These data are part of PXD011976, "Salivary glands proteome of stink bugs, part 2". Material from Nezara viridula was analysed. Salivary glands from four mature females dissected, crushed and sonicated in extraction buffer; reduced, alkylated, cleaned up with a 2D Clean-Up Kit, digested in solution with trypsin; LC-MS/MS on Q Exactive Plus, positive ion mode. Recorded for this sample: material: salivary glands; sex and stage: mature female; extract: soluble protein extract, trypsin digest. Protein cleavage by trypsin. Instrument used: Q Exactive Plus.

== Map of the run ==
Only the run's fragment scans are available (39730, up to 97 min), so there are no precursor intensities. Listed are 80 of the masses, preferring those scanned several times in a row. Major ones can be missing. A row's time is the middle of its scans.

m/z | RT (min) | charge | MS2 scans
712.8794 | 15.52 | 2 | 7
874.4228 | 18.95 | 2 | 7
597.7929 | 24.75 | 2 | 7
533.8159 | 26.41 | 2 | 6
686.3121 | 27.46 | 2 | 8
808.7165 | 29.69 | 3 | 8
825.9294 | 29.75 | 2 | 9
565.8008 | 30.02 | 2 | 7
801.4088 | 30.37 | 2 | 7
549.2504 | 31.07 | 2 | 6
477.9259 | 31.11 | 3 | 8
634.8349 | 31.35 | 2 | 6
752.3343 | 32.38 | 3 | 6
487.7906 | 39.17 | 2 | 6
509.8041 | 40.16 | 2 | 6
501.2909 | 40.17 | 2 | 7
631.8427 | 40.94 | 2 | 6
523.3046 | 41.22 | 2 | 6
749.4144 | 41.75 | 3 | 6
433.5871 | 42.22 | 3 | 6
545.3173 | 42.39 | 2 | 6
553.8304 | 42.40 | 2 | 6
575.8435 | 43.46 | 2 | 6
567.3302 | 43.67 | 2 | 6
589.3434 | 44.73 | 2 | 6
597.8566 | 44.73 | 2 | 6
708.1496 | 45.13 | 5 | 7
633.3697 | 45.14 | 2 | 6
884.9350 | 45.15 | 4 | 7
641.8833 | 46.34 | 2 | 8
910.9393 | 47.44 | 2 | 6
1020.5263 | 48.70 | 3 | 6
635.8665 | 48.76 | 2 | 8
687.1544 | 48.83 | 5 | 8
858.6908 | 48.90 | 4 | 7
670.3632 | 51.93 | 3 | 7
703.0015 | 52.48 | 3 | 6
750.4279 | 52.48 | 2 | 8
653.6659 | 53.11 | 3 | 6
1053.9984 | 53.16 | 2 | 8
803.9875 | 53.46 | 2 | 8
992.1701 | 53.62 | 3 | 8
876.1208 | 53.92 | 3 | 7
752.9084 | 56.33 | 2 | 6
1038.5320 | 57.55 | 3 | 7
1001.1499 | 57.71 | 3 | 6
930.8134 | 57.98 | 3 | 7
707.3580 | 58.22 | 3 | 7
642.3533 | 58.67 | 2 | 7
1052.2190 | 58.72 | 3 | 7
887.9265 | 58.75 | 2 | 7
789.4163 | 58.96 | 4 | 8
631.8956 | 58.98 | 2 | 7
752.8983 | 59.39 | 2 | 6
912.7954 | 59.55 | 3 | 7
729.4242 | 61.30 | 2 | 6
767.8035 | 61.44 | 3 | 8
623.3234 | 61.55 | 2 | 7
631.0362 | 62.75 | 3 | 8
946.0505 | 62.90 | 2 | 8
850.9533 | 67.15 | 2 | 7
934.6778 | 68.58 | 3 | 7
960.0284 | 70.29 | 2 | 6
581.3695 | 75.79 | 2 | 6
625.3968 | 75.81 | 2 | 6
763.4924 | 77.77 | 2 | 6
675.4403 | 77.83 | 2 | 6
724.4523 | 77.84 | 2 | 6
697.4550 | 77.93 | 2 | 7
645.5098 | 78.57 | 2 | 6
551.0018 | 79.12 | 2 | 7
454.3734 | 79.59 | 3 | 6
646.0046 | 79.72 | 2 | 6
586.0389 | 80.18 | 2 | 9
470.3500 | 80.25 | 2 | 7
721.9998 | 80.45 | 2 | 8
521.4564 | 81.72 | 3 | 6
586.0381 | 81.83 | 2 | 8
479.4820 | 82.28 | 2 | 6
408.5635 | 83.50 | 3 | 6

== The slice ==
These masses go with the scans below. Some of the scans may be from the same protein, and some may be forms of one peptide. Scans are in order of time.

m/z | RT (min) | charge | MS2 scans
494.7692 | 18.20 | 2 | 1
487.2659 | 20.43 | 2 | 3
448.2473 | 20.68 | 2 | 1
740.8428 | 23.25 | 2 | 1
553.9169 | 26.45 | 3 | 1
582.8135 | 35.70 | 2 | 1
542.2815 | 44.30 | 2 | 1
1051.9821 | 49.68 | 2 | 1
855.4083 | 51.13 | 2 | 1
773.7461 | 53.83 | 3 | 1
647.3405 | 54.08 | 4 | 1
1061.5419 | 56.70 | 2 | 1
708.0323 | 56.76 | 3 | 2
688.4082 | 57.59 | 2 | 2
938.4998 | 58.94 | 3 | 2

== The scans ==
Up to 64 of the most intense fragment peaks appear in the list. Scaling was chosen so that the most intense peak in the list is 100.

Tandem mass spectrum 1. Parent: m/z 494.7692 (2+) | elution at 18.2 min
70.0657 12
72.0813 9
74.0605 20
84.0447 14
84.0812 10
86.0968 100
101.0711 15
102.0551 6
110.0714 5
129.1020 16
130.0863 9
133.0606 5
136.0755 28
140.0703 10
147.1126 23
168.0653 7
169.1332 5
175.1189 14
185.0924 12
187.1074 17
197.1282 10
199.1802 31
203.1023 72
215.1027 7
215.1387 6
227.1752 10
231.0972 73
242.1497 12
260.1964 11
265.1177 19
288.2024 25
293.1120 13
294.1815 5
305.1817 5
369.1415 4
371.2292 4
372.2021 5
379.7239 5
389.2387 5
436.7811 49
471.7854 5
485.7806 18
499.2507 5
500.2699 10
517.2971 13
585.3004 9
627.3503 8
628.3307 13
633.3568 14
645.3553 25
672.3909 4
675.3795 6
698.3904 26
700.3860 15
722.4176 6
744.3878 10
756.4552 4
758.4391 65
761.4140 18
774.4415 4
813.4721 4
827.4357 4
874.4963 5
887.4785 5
Likeliest peptide: TELLEDLR (prob. 95%)
Source protein: CRAL-TRIO domain-containing protein (NEZAVI_LOCUS6884, A0A9P0MNG1)
Peak annotations:
m/z 175.1189: y1
m/z 288.2024: y2
m/z 645.3553: y5
m/z 758.4391: y6
m/z 379.7239: y6²⁺
m/z 887.4785: y7
m/z 231.0972: b2
m/z 627.3503: y5-H2O
m/z 628.3307: y5-NH3
m/z 74.0605: a1
m/z 203.1023: a2
m/z 199.1802: int. LL-CO
m/z 227.1752: int. LL
m/z 84.0447: imm. E-H2O
m/z 86.0968: imm. L/I
m/z 102.0551: imm. E

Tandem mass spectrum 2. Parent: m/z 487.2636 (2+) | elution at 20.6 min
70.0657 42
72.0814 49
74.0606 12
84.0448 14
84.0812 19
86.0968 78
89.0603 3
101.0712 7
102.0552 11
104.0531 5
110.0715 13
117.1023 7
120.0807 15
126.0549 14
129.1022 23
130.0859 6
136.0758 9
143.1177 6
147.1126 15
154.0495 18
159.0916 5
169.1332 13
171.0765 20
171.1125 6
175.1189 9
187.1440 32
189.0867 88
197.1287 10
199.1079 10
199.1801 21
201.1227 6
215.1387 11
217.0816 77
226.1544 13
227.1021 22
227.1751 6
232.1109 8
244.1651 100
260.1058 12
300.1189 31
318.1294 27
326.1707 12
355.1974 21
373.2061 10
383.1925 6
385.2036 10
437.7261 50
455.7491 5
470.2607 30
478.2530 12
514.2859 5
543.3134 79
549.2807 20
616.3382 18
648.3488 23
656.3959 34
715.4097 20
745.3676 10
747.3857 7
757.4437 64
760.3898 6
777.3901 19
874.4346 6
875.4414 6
Likeliest peptide: SETIGLEPK (prob. 90%)
Source protein: Electron transfer flavoprotein-ubiquinone oxidoreductase (NEZAVI_LOCUS7330, A0A9P0MGA7)
Peak annotations:
m/z 147.1126: y1
m/z 244.1651: y2
m/z 373.2061: y3
m/z 543.3134: y5
m/z 656.3959: y6
m/z 757.4437: y7
m/z 217.0816: b2
m/z 318.1294: b3
m/z 129.1022: y1-H2O
m/z 130.0859: y1-NH3
m/z 226.1544: y2-H2O
m/z 355.1974: y3-H2O
m/z 300.1189: b3-H2O
m/z 189.0867: a2
m/z 478.2530: parent-H2O²⁺
m/z 143.1177: int. IG-CO
m/z 171.1125: int. IG
m/z 187.1440: int. TI-CO
m/z 197.1287: int. TI-H2O
m/z 199.1079: int. EP-CO
m/z 215.1387: int. TI
m/z 227.1021: int. EP
m/z 70.0657: imm. P
m/z 74.0606: imm. T
m/z 84.0448: imm. E-H2O
m/z 84.0812: imm. K-NH3
m/z 86.0968: imm. L/I
m/z 102.0552: imm. E

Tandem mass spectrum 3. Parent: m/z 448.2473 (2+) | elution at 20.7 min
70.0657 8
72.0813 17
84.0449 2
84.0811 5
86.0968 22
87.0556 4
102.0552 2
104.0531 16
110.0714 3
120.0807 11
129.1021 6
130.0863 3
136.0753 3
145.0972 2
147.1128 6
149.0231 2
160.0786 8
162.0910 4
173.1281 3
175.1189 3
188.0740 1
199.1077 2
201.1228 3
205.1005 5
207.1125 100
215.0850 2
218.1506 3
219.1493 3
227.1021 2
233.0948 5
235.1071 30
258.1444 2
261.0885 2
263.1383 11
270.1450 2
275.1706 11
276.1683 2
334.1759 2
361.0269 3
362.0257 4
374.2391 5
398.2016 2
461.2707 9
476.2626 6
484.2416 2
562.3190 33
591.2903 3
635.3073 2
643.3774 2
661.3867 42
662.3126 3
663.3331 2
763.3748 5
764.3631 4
Likeliest peptide: SFVTSVGAK (prob. 99%)
Source protein: peptidylglycine monooxygenase (NEZAVI_LOCUS3523, A0A9P0EA85)
Peak annotations:
m/z 147.1128: y1
m/z 218.1506: y2
m/z 275.1706: y3
m/z 374.2391: y4
m/z 461.2707: y5
m/z 562.3190: y6
m/z 661.3867: y7
m/z 235.1071: b2
m/z 334.1759: b3
m/z 129.1021: y1-H2O
m/z 130.0863: y1-NH3
m/z 201.1228: y2-NH3
m/z 258.1444: y3-NH3
m/z 643.3774: y7-H2O
m/z 207.1125: a2
m/z 72.0813: imm. V
m/z 84.0811: imm. K-NH3
m/z 120.0807: imm. F

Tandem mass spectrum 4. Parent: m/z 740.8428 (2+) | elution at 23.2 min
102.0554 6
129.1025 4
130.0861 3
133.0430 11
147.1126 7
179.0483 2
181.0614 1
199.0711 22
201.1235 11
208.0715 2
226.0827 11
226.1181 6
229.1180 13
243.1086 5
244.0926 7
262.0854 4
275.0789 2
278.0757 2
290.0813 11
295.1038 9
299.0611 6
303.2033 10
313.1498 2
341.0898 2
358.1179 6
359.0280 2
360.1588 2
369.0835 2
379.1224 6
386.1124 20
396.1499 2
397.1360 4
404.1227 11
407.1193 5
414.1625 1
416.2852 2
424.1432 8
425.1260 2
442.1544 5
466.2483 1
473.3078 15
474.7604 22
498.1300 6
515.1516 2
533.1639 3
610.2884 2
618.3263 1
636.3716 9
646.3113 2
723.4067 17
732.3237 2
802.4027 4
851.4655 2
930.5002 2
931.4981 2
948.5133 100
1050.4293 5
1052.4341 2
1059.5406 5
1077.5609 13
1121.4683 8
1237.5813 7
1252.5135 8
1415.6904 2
Likeliest peptide: ENC[+57.0215]EPQSYGLGVK (prob. 99%)
Source protein: Electron transfer flavoprotein-ubiquinone oxidoreductase (NEZAVI_LOCUS7330, A0A9P0MGA7)
Peak annotations:
m/z 147.1126: y1
m/z 303.2033: y3
m/z 416.2852: y4
m/z 473.3078: y5
m/z 636.3716: y6
m/z 723.4067: y7
m/z 851.4655: y8
m/z 948.5133: y9
m/z 474.7604: y9²⁺
m/z 1077.5609: y10
m/z 1237.5813: y11
m/z 244.0926: b2
m/z 404.1227: b3
m/z 533.1639: b4
m/z 129.1025: y1-H2O
m/z 130.0861: y1-NH3
m/z 930.5002: y9-H2O
m/z 931.4981: y9-NH3
m/z 466.2483: y9-NH3²⁺
m/z 1059.5406: y10-H2O
m/z 610.2884: y11-H2O²⁺
m/z 226.0827: b2-H2O
m/z 386.1124: b3-H2O
m/z 515.1516: b4-H2O
m/z 102.0554: a1
m/z 732.3237: parent-NH3²⁺
m/z 226.1181: int. PQ
m/z 262.0854: int. C[+57.0215]E-CO
m/z 275.0789: int. NC[+57.0215]
m/z 290.0813: int. C[+57.0215]E
m/z 313.1498: int. PQS
m/z 133.0430: imm. C(cam)

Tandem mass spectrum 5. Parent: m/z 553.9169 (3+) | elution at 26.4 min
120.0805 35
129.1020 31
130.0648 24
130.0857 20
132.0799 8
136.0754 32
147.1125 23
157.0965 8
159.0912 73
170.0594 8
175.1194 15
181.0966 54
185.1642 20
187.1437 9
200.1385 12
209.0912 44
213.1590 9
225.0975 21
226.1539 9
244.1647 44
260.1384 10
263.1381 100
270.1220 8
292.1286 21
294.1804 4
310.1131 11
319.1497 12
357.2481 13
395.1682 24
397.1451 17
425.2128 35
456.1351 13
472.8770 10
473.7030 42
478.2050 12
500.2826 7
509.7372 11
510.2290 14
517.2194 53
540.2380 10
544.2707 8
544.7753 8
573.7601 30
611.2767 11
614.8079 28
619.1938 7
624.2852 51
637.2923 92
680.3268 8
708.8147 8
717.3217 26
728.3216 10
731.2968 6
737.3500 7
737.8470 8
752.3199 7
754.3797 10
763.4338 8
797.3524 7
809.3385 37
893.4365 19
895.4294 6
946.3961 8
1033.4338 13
Likeliest peptide: EPWTLSHGDPDYSR (prob. 99%)
Source protein: Electron transfer flavoprotein-ubiquinone oxidoreductase (NEZAVI_LOCUS7330, A0A9P0MGA7)
Peak annotations:
m/z 175.1194: y1
m/z 425.2128: y3
m/z 540.2380: y4
m/z 637.2923: y5
m/z 319.1497: y5²⁺
m/z 752.3199: y6
m/z 809.3385: y7
m/z 946.3961: y8
m/z 473.7030: y8²⁺
m/z 1033.4338: y9
m/z 517.2194: y9²⁺
m/z 573.7601: y10²⁺
m/z 624.2852: y11²⁺
m/z 717.3217: y12²⁺
m/z 708.8147: y12-NH3²⁺
m/z 209.0912: b2-H2O
m/z 395.1682: b3-H2O
m/z 225.0975: int. SH
m/z 310.1131: int. HGD
m/z 397.1451: int. SHGD
m/z 136.0754: imm. Y
m/z 159.0912: imm. W

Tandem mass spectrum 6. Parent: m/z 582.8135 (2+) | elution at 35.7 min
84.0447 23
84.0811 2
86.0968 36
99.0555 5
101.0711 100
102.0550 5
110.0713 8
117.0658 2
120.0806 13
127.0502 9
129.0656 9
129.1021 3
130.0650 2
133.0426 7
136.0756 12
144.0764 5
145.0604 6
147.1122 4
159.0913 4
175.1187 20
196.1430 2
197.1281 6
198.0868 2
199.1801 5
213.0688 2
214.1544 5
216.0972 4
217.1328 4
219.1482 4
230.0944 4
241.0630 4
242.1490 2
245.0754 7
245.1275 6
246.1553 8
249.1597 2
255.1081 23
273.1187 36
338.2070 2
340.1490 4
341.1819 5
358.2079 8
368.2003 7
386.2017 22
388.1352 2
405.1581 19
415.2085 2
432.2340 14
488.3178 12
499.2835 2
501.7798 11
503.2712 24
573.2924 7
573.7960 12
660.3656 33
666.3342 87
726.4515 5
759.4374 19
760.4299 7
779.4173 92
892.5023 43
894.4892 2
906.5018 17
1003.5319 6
Likeliest peptide: GSQIIYAWAR (prob. 99%)
Source protein: peptidylglycine monooxygenase (NEZAVI_LOCUS3523, A0A9P0EA85)
Peak annotations:
m/z 175.1187: y1
m/z 246.1553: y2
m/z 432.2340: y3
m/z 503.2712: y4
m/z 666.3342: y5
m/z 779.4173: y6
m/z 892.5023: y7
m/z 145.0604: b2
m/z 273.1187: b3
m/z 386.2017: b4
m/z 499.2835: b5
m/z 415.2085: y3-NH3
m/z 1003.5319: y8-NH3
m/z 127.0502: b2-H2O
m/z 255.1081: b3-H2O
m/z 117.0658: a2
m/z 358.2079: a4
m/z 198.0868: int. SQ-H2O
m/z 214.1544: int. QI-CO
m/z 216.0972: int. SQ
m/z 242.1490: int. QI
m/z 84.0447: imm. Q-NH3
m/z 86.0968: imm. L/I
m/z 101.0711: imm. Q
m/z 136.0756: imm. Y
m/z 159.0913: imm. W
Probable co-eluting peptide: C[+57.0215]PFVGDISIR [z=2] - b3 405.1581, y4 488.3178, y6 660.3656, y7 759.4374, y8 906.5018

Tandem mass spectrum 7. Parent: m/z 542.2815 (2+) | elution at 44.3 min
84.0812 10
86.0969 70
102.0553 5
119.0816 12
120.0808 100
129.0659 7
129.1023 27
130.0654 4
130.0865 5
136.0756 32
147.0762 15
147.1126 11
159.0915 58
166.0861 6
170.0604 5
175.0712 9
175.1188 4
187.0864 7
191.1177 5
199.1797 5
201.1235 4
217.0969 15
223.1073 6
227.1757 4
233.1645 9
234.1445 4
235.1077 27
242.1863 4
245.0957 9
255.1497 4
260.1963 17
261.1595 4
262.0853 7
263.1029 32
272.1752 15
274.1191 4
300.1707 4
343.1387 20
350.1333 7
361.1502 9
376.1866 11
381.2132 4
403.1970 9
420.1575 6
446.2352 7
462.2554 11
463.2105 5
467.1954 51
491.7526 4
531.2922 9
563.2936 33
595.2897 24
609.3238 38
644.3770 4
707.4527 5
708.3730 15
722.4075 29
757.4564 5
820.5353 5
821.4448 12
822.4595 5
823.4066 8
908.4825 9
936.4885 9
Likeliest peptide: SSWIFSDLK isolated at M+1 (prob. 99%)
Source protein: Electron transfer flavoprotein-ubiquinone oxidoreductase (NEZAVI_LOCUS7330, A0A9P0MGA7)
Peak annotations:
m/z 147.1126: y1
m/z 260.1963: y2
m/z 462.2554: y4
m/z 609.3238: y5
m/z 722.4075: y6
m/z 908.4825: y7
m/z 175.0712: b2
m/z 361.1502: b3
m/z 129.1023: y1-H2O
m/z 130.0865: y1-NH3
m/z 242.1863: y2-H2O
m/z 446.2352: y7-NH3²⁺
m/z 343.1387: b3-H2O
m/z 147.0762: a2
m/z 217.0969: int. FS-H2O
m/z 233.1645: int. IF-CO
m/z 235.1077: int. FS
m/z 261.1595: int. IF
m/z 272.1752: int. WI-CO
m/z 274.1191: int. SW
m/z 300.1707: int. WI
m/z 350.1333: int. FSD
m/z 84.0812: imm. K-NH3
m/z 86.0969: imm. L/I
m/z 120.0808: imm. F
m/z 159.0915: imm. W

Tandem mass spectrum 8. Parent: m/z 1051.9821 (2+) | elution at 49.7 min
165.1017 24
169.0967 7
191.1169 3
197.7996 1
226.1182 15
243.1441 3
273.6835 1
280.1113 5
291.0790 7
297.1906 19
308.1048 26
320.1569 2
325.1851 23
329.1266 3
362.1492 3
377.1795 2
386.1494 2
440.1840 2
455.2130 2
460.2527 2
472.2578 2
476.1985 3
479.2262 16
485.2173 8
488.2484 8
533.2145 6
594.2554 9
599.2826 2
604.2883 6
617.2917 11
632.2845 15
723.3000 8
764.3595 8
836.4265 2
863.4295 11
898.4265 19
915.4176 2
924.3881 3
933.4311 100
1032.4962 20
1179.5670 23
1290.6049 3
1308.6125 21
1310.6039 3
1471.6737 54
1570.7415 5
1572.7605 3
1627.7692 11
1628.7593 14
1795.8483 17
Likeliest peptide: FC[+57.0215]PAGVYEFVPLEDGSGMK (prob. 99%)
Source protein: Electron transfer flavoprotein-ubiquinone oxidoreductase (NEZAVI_LOCUS7330, A0A9P0MGA7)
Peak annotations:
m/z 479.2262: y5
m/z 594.2554: y6
m/z 723.3000: y7
m/z 933.4311: y9
m/z 1032.4962: y10
m/z 1179.5670: y11
m/z 1308.6125: y12
m/z 1471.6737: y13
m/z 1570.7415: y14
m/z 1627.7692: y15
m/z 1795.8483: y17
m/z 898.4265: y17²⁺
m/z 308.1048: b2
m/z 476.1985: b4
m/z 533.2145: b5
m/z 632.2845: b6
m/z 924.3881: b8
m/z 915.4176: y9-H2O
m/z 1290.6049: y12-H2O
m/z 280.1113: a2
m/z 604.2883: a6
m/z 169.0967: int. PA
m/z 226.1182: int. PAG
m/z 320.1569: int. GVY
m/z 325.1851: int. PAGV
m/z 329.1266: int. C[+57.0215]PA
m/z 386.1494: int. C[+57.0215]PAG
m/z 455.2130: int. PLED
m/z 488.2484: int. PAGVY
m/z 617.2917: int. PAGVYE
m/z 1628.7593: y15 13C

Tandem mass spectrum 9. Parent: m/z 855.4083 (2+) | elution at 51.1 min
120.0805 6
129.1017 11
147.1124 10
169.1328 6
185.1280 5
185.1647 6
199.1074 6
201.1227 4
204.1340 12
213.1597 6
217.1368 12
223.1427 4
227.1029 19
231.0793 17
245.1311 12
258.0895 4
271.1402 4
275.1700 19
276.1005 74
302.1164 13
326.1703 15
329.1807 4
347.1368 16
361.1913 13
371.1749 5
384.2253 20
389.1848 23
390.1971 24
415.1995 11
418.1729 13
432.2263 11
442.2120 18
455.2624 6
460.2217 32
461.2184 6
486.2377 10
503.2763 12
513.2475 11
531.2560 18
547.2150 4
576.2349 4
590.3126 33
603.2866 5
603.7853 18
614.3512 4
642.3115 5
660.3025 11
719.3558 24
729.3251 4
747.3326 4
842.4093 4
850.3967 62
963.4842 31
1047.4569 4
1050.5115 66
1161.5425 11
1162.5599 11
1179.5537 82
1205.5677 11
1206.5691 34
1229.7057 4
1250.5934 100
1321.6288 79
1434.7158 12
Likeliest peptide: SGMLAAESIMESLDAGK (prob. 99%)
Source protein: Electron transfer flavoprotein-ubiquinone oxidoreductase (NEZAVI_LOCUS7330, A0A9P0MGA7)
Peak annotations:
m/z 147.1124: y1
m/z 204.1340: y2
m/z 275.1700: y3
m/z 390.1971: y4
m/z 503.2763: y5
m/z 590.3126: y6
m/z 719.3558: y7
m/z 850.3967: y8
m/z 963.4842: y9
m/z 1050.5115: y10
m/z 1179.5537: y11
m/z 1250.5934: y12
m/z 1321.6288: y13
m/z 1434.7158: y14
m/z 276.1005: b3
m/z 389.1848: b4
m/z 460.2217: b5
m/z 531.2560: b6
m/z 660.3025: b7
m/z 747.3326: b8
m/z 129.1017: y1-H2O
m/z 1161.5425: y11-H2O
m/z 258.0895: b3-H2O
m/z 371.1749: b4-H2O
m/z 442.2120: b5-H2O
m/z 513.2475: b6-H2O
m/z 729.3251: b8-H2O
m/z 842.4093: b9-H2O
m/z 361.1913: a4
m/z 432.2263: a5
m/z 185.1280: int. LA
m/z 201.1227: int. SI
m/z 217.1368: int. ML-CO
m/z 245.1311: int. ML

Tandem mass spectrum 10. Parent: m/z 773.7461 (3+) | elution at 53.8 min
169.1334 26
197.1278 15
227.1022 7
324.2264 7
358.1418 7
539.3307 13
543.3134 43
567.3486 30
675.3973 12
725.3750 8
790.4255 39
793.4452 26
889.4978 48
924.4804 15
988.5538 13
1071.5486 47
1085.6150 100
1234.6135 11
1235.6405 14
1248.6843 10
Likeliest peptide: KDPLLPEMFYPVVDSNITIK (prob. 90%)
Source protein: peptidylglycine monooxygenase (NEZAVI_LOCUS3523, A0A9P0EA85)
Peak annotations:
m/z 675.3973: y6
m/z 790.4255: y7
m/z 889.4978: y8
m/z 988.5538: y9
m/z 1085.6150: y10
m/z 543.3134: y10²⁺
m/z 1248.6843: y11
m/z 567.3486: b5
m/z 793.4452: b7
m/z 924.4804: b8
m/z 1071.5486: b9
m/z 1234.6135: b10
m/z 227.1022: b2-NH3
m/z 169.1334: int. PV-CO
m/z 197.1278: int. PV
m/z 324.2264: int. PLL
m/z 358.1418: int. PEM

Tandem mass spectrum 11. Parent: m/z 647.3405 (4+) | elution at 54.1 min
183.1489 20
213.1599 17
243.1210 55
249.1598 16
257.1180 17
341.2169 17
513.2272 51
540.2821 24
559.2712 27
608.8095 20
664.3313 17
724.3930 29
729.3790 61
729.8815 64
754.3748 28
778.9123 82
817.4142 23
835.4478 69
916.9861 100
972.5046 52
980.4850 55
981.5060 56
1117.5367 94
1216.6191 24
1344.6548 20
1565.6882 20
Likeliest peptide: VGGDSPIQYLVLQVHYAHIDSFK (prob. 99%)
Source protein: peptidylglycine monooxygenase (NEZAVI_LOCUS3523, A0A9P0EA85)
Peak annotations:
m/z 817.4142: y7
m/z 980.4850: y8
m/z 1117.5367: y9
m/z 559.2712: y9²⁺
m/z 1216.6191: y10
m/z 608.8095: y10²⁺
m/z 1344.6548: y11
m/z 729.3790: y12²⁺
m/z 778.9123: y13²⁺
m/z 835.4478: y14²⁺
m/z 916.9861: y15²⁺
m/z 724.3930: y18³⁺
m/z 513.2272: b6
m/z 754.3748: b8
m/z 664.3313: y11-NH3²⁺
m/z 972.5046: y16-NH3²⁺
m/z 213.1599: int. LV
m/z 341.2169: int. VLQ
m/z 729.8815: y12²⁺ 13C

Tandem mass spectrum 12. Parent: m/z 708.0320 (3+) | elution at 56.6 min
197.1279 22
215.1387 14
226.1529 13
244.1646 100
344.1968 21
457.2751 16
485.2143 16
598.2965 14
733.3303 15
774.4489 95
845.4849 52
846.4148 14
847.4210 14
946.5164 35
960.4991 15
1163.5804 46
Likeliest peptide: LTFPGGC[+57.0215]LIGC[+57.0215]TAGFLNVPK (prob. 90%)
Source protein: Electron transfer flavoprotein-ubiquinone oxidoreductase (NEZAVI_LOCUS7330, A0A9P0MGA7)
Peak annotations:
m/z 244.1646: y2
m/z 457.2751: y4
m/z 774.4489: y7
m/z 845.4849: y8
m/z 1163.5804: y11
m/z 215.1387: b2
m/z 733.3303: b7
m/z 846.4148: b8
m/z 226.1529: y2-H2O
m/z 197.1279: b2-H2O
m/z 344.1968: b3-H2O
m/z 485.2143: int. PGGC[+57.0215]L
m/z 598.2965: int. PGGC[+57.0215]LI
m/z 847.4210: b8 13C

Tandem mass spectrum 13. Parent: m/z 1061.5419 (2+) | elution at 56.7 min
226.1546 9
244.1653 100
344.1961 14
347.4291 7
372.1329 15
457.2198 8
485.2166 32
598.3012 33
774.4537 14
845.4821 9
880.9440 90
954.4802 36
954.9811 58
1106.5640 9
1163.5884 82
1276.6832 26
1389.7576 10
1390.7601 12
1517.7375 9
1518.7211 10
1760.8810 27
The same neutral mass as scan 12, at another charge and at about the same time. Recurring here: that scan's y2, y7, y8 and y11.
Likeliest peptide: LTFPGGC[+57.0215]LIGC[+57.0215]TAGFLNVPK (prob. 90%)
Source protein: Electron transfer flavoprotein-ubiquinone oxidoreductase (NEZAVI_LOCUS7330, A0A9P0MGA7)
Peak annotations:
m/z 244.1653: y2
m/z 774.4537: y7
m/z 845.4821: y8
m/z 1106.5640: y10
m/z 1163.5884: y11
m/z 1276.6832: y12
m/z 1389.7576: y13
m/z 1760.8810: y17
m/z 880.9440: y17²⁺
m/z 954.4802: y18²⁺
m/z 226.1546: y2-H2O
m/z 344.1961: b3-H2O
m/z 372.1329: int. PGGC[+57.0215]
m/z 485.2166: int. PGGC[+57.0215]L
m/z 598.3012: int. PGGC[+57.0215]LI
m/z 954.9811: y18²⁺ 13C
m/z 1390.7601: y13 13C

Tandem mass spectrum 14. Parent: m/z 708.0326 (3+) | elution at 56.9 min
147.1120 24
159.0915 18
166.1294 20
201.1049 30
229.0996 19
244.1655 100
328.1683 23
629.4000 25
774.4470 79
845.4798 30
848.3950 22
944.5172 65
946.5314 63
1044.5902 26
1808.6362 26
The same precursor as scan 12 and at about the same time. The peaks in common include scan 12's y2, y7 and y8.
Likeliest peptide: LTFPGGC[+57.0215]LIGC[+57.0215]TAGFLNVPK (prob. 90%)
Source protein: Electron transfer flavoprotein-ubiquinone oxidoreductase (NEZAVI_LOCUS7330, A0A9P0MGA7)
Peak annotations:
m/z 147.1120: y1
m/z 244.1655: y2
m/z 774.4470: y7
m/z 845.4798: y8
m/z 946.5314: y9

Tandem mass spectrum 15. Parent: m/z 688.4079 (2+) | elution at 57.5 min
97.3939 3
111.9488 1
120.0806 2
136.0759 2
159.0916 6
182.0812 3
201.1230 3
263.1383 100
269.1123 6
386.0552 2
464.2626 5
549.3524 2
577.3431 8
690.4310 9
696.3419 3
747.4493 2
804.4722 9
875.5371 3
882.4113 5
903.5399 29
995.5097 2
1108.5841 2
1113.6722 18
Likeliest peptide: unassigned

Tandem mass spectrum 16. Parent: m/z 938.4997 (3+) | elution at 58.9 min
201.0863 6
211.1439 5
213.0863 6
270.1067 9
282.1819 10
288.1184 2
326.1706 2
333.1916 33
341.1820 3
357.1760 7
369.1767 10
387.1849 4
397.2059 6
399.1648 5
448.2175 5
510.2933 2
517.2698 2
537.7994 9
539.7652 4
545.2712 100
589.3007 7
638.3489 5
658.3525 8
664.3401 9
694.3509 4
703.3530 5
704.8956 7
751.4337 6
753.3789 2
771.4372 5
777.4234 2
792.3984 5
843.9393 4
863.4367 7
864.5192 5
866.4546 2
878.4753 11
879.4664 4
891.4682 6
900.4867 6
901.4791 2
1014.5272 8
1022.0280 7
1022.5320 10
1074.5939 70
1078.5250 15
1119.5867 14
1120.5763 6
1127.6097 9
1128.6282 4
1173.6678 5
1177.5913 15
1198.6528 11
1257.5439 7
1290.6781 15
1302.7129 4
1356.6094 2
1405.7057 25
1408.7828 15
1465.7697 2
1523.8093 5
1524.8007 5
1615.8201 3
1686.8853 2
Likeliest peptide: ASQPGAHTLSGAVIDPIALNELIPDWK (prob. 99%)
Source protein: Electron transfer flavoprotein-ubiquinone oxidoreductase (NEZAVI_LOCUS7330, A0A9P0MGA7)
Peak annotations:
m/z 333.1916: y2
m/z 448.2175: y3
m/z 545.2712: y4
m/z 658.3525: y5
m/z 771.4372: y6
m/z 900.4867: y7
m/z 1014.5272: y8
m/z 1127.6097: y9
m/z 1198.6528: y10
m/z 1408.7828: y12
m/z 704.8956: y12²⁺
m/z 1523.8093: y13
m/z 863.4367: b9
m/z 1078.5250: b12
m/z 539.7652: b12²⁺
m/z 1177.5913: b13
m/z 589.3007: b13²⁺
m/z 1290.6781: b14
m/z 1405.7057: b15
m/z 703.3530: b15²⁺
m/z 1686.8853: b18
m/z 843.9393: b18²⁺
m/z 1022.0280: b21²⁺
m/z 1074.5939: y20-NH3²⁺
m/z 270.1067: b3-NH3
m/z 694.3509: b15-H2O²⁺
m/z 891.4682: b19-H2O²⁺
m/z 211.1439: int. PI
m/z 213.0863: int. DP
m/z 282.1819: int. PIA
m/z 326.1706: int. IDP
m/z 357.1760: int. LNE
m/z 397.2059: int. DPIA
m/z 399.1648: int. PDW
m/z 638.3489: int. PIALNE
m/z 1022.5320: b21²⁺ 13C
m/z 1524.8007: y13 13C
Probable co-eluting peptide: AESVPTYSMGNLTYEVPVTLFVENR [z=3] - b2 201.0863, b3 288.1184, b4 387.1849, y4 517.2698, y5 664.3401, y6 777.4234, y7 878.4753, y10 1173.6678, y12 1465.7697

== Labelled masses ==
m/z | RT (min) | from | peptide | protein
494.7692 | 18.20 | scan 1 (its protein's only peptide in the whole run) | TELLEDLR | CRAL-TRIO domain-containing protein (A0A9P0MNG1) (rests on one peptide)
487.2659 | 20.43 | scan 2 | SETIGLEPK | Electron transfer flavoprotein-ubiquinone oxidoreductase (A0A9P0MGA7)
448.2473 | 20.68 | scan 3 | SFVTSVGAK | peptidylglycine monooxygenase (A0A9P0EA85)
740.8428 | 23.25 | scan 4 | ENC[+57.0215]EPQSYGLGVK | Electron transfer flavoprotein-ubiquinone oxidoreductase (A0A9P0MGA7)
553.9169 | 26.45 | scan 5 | EPWTLSHGDPDYSR | Electron transfer flavoprotein-ubiquinone oxidoreductase (A0A9P0MGA7)
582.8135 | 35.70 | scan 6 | GSQIIYAWAR | peptidylglycine monooxygenase (A0A9P0EA85)
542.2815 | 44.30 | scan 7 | SSWIFSDLK isolated at M+1 | Electron transfer flavoprotein-ubiquinone oxidoreductase (A0A9P0MGA7)
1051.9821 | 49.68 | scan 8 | FC[+57.0215]PAGVYEFVPLEDGSGMK | Electron transfer flavoprotein-ubiquinone oxidoreductase (A0A9P0MGA7)
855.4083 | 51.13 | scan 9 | SGMLAAESIMESLDAGK | Electron transfer flavoprotein-ubiquinone oxidoreductase (A0A9P0MGA7)
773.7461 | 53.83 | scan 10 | KDPLLPEMFYPVVDSNITIK | peptidylglycine monooxygenase (A0A9P0EA85)
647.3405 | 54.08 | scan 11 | VGGDSPIQYLVLQVHYAHIDSFK | peptidylglycine monooxygenase (A0A9P0EA85)
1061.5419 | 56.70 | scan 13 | LTFPGGC[+57.0215]LIGC[+57.0215]TAGFLNVPK | Electron transfer flavoprotein-ubiquinone oxidoreductase (A0A9P0MGA7)
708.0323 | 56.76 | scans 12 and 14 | LTFPGGC[+57.0215]LIGC[+57.0215]TAGFLNVPK | Electron transfer flavoprotein-ubiquinone oxidoreductase (A0A9P0MGA7)
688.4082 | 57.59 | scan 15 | unknown | -
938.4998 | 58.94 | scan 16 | ASQPGAHTLSGAVIDPIALNELIPDWK | Electron transfer flavoprotein-ubiquinone oxidoreductase (A0A9P0MGA7)

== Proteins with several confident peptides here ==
- Scans 2, 4, 5, 7, 8, 9, 12, 13, 14 and 16: 8 peptides of Electron transfer flavoprotein-ubiquinone oxidoreductase (NEZAVI_LOCUS7330, A0A9P0MGA7). These scans cover residues 93-119, 251-263, 364-383, 393-418, 426-434, 466-479 and 544-562 of its 601 residues.
- Scans 3, 6, 10 and 11: 4 peptides of peptidylglycine monooxygenase (NEZAVI_LOCUS3523, A0A9P0EA85). These scans cover residues 109-118, 133-155, 244-263 and 279-287 of its 339 residues.